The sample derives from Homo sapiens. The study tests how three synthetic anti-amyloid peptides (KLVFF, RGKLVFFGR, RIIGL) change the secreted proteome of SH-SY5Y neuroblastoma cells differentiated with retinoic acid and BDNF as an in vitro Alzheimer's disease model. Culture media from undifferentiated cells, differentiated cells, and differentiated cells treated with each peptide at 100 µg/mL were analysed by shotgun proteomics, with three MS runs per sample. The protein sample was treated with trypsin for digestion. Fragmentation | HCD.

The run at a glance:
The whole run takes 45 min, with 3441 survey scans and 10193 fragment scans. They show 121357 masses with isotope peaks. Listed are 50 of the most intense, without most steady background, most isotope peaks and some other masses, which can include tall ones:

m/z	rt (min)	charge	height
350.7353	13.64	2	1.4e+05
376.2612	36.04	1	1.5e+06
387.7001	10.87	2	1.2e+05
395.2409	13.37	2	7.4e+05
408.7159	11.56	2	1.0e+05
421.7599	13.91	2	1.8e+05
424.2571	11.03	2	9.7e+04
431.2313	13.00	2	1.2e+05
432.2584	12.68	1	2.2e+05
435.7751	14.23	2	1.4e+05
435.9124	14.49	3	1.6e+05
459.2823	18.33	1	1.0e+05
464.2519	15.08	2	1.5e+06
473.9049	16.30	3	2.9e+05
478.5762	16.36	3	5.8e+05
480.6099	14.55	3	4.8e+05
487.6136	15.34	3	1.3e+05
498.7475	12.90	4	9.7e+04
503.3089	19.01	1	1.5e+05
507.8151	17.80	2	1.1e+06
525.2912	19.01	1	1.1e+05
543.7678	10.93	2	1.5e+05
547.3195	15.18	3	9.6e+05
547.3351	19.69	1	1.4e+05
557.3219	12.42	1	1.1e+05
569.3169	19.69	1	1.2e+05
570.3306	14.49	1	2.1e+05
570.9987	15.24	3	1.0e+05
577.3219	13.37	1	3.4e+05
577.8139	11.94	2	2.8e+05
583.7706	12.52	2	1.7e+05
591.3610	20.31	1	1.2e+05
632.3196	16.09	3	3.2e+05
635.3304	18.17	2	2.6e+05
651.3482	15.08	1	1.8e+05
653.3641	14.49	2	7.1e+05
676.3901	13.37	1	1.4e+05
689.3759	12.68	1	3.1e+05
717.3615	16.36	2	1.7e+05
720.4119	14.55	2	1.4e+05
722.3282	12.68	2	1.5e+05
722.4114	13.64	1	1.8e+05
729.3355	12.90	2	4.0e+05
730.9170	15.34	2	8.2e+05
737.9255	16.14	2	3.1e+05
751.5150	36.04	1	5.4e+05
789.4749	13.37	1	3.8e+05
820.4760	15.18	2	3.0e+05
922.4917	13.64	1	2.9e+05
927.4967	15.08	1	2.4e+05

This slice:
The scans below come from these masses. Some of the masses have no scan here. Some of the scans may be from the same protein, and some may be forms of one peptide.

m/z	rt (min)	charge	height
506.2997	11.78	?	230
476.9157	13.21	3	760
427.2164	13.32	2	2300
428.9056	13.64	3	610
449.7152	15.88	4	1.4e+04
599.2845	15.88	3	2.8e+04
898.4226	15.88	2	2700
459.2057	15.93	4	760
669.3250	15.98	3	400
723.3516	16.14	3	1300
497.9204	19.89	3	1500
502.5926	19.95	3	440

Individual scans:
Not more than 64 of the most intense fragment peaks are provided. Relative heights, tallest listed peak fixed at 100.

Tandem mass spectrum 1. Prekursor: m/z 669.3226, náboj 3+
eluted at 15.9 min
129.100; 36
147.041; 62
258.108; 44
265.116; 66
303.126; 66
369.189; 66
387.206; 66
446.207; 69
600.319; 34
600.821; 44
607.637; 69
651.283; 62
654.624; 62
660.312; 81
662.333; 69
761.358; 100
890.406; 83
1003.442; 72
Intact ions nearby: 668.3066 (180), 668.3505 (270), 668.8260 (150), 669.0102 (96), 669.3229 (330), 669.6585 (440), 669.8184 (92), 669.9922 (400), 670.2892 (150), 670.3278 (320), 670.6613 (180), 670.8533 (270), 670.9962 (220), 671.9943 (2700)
First choice: SGGSTTSQSPLLETC[Propionamide]VPDR
Conf.: tentative, 40%
Annotated peaks: 369.189: y3-H2O, 387.206: y3, 660.312: y5, 761.358: y6, 890.406: y7

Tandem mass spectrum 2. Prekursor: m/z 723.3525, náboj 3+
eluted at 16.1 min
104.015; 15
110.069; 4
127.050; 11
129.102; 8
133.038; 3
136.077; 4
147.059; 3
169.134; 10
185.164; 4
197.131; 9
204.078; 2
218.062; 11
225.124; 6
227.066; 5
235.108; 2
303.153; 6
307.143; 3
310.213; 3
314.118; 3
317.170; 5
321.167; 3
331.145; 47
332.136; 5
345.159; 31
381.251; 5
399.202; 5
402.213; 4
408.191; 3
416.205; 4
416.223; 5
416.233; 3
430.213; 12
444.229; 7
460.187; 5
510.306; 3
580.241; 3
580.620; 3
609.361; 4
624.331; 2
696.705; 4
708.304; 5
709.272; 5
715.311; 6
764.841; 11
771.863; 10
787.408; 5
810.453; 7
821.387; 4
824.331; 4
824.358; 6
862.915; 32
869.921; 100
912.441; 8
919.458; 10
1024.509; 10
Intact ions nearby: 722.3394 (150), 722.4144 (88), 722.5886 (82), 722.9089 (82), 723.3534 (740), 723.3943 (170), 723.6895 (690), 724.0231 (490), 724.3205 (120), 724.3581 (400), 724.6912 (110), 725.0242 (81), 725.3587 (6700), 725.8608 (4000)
First choice: C[Carbamidomethyl]GLVPVLAENYKTE[Methyl]GESC[Carbamidomethyl]K
Conf.: tentative, 55%
Not ruled out: C[Carbamidomethyl]GLVPVLAE[Methyl]NYKTEGESC[Carbamidomethyl]K (doubtful, 15%); C[Carbamidomethyl]GLVPVLAENYK[Methyl]TEGESC[Carbamidomethyl]K (doubtful, 10%)
Annotated peaks (first sequence): 129.102: y1-H2O, 136.077: immonium Y, 218.062: b2, 303.153: a3, 307.143: y2, 310.213: LVP internal, 331.145: b3, 381.251: PVLA internal, 430.213: b4, 580.241: y5, 715.311: y12^2, 771.863: y13^2, 810.453: b8, 821.387: y14^2, 824.358: y7, 869.921: y15^2, 919.458: y16^2

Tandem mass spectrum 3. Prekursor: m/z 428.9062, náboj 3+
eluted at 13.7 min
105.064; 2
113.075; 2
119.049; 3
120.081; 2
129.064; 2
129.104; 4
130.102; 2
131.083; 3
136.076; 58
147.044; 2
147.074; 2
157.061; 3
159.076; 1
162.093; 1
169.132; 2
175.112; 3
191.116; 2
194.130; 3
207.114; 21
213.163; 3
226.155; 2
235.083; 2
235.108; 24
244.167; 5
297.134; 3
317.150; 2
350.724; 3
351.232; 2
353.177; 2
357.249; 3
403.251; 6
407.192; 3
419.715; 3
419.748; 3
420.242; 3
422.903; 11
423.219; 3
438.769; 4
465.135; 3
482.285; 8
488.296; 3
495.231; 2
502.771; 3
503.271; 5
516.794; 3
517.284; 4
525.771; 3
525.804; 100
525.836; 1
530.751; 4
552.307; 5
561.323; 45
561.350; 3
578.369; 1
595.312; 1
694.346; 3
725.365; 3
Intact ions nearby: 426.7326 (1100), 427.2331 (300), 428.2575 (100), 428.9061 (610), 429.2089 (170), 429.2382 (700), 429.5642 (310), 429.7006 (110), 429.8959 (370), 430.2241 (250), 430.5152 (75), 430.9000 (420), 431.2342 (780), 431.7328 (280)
First choice: no peptide assigned

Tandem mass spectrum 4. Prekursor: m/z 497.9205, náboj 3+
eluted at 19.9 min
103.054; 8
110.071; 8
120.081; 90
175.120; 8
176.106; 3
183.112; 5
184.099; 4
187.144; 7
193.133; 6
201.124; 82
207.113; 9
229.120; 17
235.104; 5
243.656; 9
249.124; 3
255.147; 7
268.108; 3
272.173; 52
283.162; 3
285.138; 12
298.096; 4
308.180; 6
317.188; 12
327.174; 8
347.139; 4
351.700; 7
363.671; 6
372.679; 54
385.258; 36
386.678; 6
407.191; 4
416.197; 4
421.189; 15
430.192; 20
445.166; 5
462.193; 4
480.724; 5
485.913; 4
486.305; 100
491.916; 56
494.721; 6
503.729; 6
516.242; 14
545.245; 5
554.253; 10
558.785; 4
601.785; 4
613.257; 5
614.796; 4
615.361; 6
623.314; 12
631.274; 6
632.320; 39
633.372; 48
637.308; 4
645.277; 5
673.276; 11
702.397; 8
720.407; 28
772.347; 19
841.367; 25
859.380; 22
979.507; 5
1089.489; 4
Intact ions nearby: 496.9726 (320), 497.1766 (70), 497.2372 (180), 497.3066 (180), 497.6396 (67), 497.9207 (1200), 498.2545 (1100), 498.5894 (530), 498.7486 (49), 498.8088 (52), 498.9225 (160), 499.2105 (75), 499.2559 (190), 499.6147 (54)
First choice: DLFHC[Carbamidomethyl]VSFTLPR
Conf.: confident, 99%
Annotated peaks: 110.071: immonium H, 120.081: immonium F, 175.120: y1, 193.133: y3^2, 201.124: a2, 229.120: b2, 243.656: y4^2, 249.124: FT internal, 255.147: y2-NH3, 272.173: y2, 285.138: FH internal, 298.096: HC[Carbamidomethyl] internal, 317.188: y5^2, 347.139: C[Carbamidomethyl]VS internal, 351.700: y6-H2O^2, 385.258: y3, 386.678: b6^2, 421.189: b7-H2O^2, 430.192: b7^2, 445.166: FHC[Carbamidomethyl] internal, 486.305: y4, 491.916: precursor-H2O^3, 494.721: b8-H2O^2, 503.729: b8^2, 545.245: b9-H2O^2, 554.253: b9^2, 558.785: y9^2, 601.785: b10-H2O^2, 615.361: y5-H2O, 623.314: y10-H2O^2, 632.320: y10^2, 633.372: y5, 673.276: b5, 702.397: y6-H2O, 720.407: y6, 772.347: b6, 841.367: b7-H2O, 859.380: b7, 979.507: y8, 1089.489: b9-H2O

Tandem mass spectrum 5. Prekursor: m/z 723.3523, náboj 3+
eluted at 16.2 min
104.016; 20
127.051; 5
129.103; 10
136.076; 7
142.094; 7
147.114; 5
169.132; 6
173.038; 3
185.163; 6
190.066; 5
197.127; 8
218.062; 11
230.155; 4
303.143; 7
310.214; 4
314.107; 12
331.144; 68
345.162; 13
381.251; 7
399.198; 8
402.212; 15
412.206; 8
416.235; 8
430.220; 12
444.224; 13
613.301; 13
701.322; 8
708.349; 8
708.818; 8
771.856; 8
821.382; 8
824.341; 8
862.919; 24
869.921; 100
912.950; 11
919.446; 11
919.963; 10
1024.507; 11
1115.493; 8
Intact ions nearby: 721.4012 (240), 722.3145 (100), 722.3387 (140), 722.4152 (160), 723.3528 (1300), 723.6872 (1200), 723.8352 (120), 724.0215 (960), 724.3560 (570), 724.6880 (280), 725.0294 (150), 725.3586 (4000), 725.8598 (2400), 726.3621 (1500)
First choice: C[Carbamidomethyl]GLVPVLAENYKTE[Methyl]GESC[Carbamidomethyl]K
Conf.: doubtful, 20%
Not ruled out: C[Carbamidomethyl]GLVPVLAENYKTEGE[Methyl]SC[Carbamidomethyl]K (doubtful, 20%)
Annotated peaks (first sequence): 129.103: y1-H2O, 136.076: immonium Y, 147.114: y1, 169.132: VP-CO internal, 190.066: a2, 197.127: VP internal, 218.062: b2, 303.143: a3, 310.214: LVP internal, 331.144: b3, 381.251: PVLA internal, 412.206: b4-H2O, 430.220: b4, 613.301: y16^3, 771.856: y13^2, 821.382: y14^2, 824.341: y7, 869.921: y15^2, 919.446: y16^2, 1115.493: y9

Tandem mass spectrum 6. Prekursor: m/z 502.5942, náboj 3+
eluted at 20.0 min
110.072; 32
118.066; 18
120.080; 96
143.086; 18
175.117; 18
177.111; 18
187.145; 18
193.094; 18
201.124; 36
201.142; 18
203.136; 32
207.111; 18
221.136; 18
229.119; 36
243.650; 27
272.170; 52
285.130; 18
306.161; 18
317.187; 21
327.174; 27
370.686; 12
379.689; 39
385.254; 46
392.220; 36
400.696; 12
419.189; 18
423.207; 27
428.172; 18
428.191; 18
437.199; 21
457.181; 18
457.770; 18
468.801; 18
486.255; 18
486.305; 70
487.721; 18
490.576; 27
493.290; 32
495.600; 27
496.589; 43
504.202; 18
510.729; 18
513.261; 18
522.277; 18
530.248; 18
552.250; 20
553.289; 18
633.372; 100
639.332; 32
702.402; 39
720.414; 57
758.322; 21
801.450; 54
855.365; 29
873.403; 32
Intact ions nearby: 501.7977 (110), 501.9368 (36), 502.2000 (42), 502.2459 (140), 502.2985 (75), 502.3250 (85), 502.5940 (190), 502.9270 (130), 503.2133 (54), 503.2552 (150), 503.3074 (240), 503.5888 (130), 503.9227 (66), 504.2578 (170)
Relative to scan 4, the neutral mass is about 14.02 Da heavier. Recurring here: scan 4's b2, y1, y2, y3, y4, y5, y5^2 and y6. Moved by the same mass, divided by the ion's charge: scan 4's b7 to 873.403, b7^2 to 437.199, b8^2 to 510.729, y10^2 to 639.332.
First choice: DLFHC[Propionamide]VSFTLPR
Conf.: leaning, 70%
Annotated peaks: 110.072: immonium H, 120.080: immonium F, 175.117: y1, 201.124: a2, 229.119: b2, 272.170: y2, 317.187: y5^2, 385.254: y3, 428.191: b7-H2O^2, 437.199: b7^2, 486.305: y4, 496.589: precursor-H2O^3, 510.729: b8^2, 552.250: b9-H2O^2, 633.372: y5, 639.332: y10^2, 702.402: y6-H2O, 720.414: y6, 801.450: y7-H2O, 855.365: b7-H2O, 873.403: b7

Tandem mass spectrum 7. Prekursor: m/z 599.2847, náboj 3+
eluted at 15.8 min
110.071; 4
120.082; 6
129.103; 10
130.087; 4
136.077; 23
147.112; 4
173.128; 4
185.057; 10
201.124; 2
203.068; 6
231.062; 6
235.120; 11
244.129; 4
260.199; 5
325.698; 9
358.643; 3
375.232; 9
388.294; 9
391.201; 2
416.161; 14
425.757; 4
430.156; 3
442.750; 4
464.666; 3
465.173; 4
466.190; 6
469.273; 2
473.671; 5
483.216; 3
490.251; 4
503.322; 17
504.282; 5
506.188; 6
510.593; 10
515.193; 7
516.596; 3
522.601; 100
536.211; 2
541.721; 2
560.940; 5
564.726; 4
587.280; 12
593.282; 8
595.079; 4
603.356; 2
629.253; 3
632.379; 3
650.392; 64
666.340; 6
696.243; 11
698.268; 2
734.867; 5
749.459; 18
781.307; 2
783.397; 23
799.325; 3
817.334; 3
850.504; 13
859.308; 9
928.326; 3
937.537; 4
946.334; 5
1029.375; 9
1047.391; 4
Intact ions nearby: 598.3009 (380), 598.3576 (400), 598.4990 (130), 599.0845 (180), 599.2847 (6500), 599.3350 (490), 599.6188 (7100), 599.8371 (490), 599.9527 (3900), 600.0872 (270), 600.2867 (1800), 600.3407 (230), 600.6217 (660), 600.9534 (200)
First choice: DDPHAC[Carbamidomethyl]YSTVFDKLK
Conf.: confident, 99%
Annotated peaks: 110.071: immonium H, 120.082: immonium F, 129.103: y1-H2O, 130.087: y1-NH3, 136.077: immonium Y, 147.112: y1, 173.128: TV-CO internal, 201.124: TV internal, 203.068: a2, 231.062: b2, 235.120: PH internal, 244.129: DK internal, 260.199: y2, 325.698: y5^2, 375.232: y6^2, 388.294: y3, 391.201: FDK internal, 425.757: y7^2, 430.156: b7^2, 464.666: b8-H2O^2, 465.173: b4, 466.190: PHAC[Carbamidomethyl] internal, 469.273: y8^2, 473.671: b8^2, 490.251: y12^3, 503.322: y4, 504.282: FDKL internal, 515.193: b9-H2O^2, 522.601: y13^3, 536.211: b5, 560.940: y14^3, 564.726: b10-H2O^2, 593.282: precursor-H2O^3, 629.253: PHAC[Carbamidomethyl]Y internal, 632.379: y5-H2O, 650.392: y5, 666.340: y11^2, 696.243: b6, 734.867: y12^2, 749.459: y6, 783.397: y13^2, 850.504: y7, 859.308: b7, 928.326: b8-H2O, 937.537: y8, 946.334: b8, 1029.375: b9-H2O, 1047.391: b9

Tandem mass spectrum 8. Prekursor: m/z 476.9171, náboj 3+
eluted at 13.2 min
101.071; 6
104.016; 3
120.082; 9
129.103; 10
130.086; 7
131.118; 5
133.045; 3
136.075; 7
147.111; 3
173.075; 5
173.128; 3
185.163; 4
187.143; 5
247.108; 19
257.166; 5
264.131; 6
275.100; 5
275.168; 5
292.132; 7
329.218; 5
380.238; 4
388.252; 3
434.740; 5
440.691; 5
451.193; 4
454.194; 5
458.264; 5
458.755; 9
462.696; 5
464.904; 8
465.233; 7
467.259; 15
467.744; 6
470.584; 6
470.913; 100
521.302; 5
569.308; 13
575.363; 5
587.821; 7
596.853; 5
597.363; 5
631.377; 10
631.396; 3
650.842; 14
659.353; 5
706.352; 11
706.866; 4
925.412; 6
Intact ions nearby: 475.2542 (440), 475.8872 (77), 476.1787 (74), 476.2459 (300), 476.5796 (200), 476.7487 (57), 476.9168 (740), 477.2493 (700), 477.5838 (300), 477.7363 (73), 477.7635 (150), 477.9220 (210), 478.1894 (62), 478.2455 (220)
First choice: QYGFC[Propionamide]KGSVIQK
Conf.: fairly confident, 90%
Annotated peaks: 101.071: a1, 120.082: immonium F, 129.103: y1-H2O, 130.086: y1-NH3, 136.075: immonium Y, 147.111: y1, 264.131: a2, 275.100: b2-NH3, 275.168: y2, 292.132: b2, 380.238: y7^2, 388.252: y3, 458.264: y8-H2O^2, 458.755: y8-NH3^2, 462.696: b8-H2O^2, 467.259: y8^2, 470.913: precursor-H2O^3, 569.308: y10^2, 631.377: y6, 650.842: y11^2

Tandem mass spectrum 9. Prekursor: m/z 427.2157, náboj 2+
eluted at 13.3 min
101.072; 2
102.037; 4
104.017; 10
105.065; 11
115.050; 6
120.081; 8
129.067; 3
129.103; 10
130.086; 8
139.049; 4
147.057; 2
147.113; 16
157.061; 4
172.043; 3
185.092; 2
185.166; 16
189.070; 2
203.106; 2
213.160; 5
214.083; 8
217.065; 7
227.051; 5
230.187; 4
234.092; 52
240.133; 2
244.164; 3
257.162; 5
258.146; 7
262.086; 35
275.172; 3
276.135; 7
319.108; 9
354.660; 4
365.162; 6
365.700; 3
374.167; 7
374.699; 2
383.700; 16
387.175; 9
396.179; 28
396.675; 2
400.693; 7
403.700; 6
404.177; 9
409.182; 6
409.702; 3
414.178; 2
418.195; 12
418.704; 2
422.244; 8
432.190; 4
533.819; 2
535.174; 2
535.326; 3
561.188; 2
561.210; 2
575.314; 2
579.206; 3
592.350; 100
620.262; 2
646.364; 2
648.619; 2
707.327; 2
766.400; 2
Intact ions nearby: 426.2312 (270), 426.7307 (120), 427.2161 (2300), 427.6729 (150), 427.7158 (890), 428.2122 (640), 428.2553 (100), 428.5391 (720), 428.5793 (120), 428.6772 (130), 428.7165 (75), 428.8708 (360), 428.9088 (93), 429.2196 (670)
First choice: NM[Oxidation]GLFQK
Conf.: confident, 99%
Protein: Lysosomal-trafficking regulator (LYST, Q99698)
Annotated peaks: 101.072: immonium Q, 120.081: immonium F, 129.103: y1-H2O, 130.086: y1-NH3, 147.113: y1, 234.092: a2, 257.162: y2-H2O, 258.146: y2-NH3, 262.086: b2, 275.172: y2, 276.135: FQ internal, 319.108: b3, 414.178: b4-H2O, 418.704: precursor-NH3^2, 422.244: y3, 432.190: b4, 535.326: y4, 575.314: y5-NH3, 592.350: y5, 707.327: b6

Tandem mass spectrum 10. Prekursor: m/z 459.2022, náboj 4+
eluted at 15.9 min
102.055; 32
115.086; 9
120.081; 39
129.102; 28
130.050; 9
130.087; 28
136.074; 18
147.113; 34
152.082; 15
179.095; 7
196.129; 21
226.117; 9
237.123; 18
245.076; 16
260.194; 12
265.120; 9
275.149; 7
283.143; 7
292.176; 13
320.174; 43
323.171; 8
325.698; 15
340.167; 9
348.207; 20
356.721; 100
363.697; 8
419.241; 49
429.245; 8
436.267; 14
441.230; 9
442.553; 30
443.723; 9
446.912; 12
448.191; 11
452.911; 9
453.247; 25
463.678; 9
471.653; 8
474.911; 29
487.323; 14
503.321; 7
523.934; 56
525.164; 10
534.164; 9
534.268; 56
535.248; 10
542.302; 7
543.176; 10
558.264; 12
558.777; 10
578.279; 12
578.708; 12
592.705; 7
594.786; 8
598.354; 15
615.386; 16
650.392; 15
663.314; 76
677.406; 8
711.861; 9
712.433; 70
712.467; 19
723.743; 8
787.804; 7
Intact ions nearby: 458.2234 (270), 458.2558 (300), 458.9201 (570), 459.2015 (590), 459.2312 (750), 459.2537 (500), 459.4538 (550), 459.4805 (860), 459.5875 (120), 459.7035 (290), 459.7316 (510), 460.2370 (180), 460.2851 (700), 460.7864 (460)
First choice: DDPHAC[Carbamidomethyl]YSTVFDKLK + a calcium ion in place of two protons (+37.947 Da) (site open)
Conf.: tentative, 40%
Annotated peaks: 120.081: immonium F, 129.102: y1-H2O, 130.087: y1-NH3, 136.074: immonium Y, 147.113: y1, 260.194: y2, 325.698: y5^2, 503.321: y4, 534.164: b9-H2O^2, 543.176: b9^2, 592.705: b10^2, 650.392: y5, 723.743: b12^2, 787.804: b13^2

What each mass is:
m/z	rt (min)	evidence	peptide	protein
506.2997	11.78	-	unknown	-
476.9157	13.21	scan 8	QYGFC[Propionamide]KGSVIQK	-
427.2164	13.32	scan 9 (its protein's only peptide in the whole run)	NM[Oxidation]GLFQK	LYST (rests on one peptide)
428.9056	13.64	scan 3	unknown	-
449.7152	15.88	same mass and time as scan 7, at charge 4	DDPHAC[Carbamidomethyl]YSTVFDKLK	-
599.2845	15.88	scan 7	DDPHAC[Carbamidomethyl]YSTVFDKLK	-
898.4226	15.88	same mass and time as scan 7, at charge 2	DDPHAC[Carbamidomethyl]YSTVFDKLK	-
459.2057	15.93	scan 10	DDPHAC[Carbamidomethyl]YSTVFDKLK plus a calcium ion in place of two protons (+37.947 Da), site not determined (only a guess)	-
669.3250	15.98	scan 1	SGGSTTSQSPLLETC[Propionamide]VPDR (only a guess)	-
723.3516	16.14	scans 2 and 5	C[Carbamidomethyl]GLVPVLAENYKTE[Methyl]GESC[Carbamidomethyl]K (uncertain)	-
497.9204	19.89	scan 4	DLFHC[Carbamidomethyl]VSFTLPR	-
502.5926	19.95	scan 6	DLFHC[Propionamide]VSFTLPR (uncertain)	-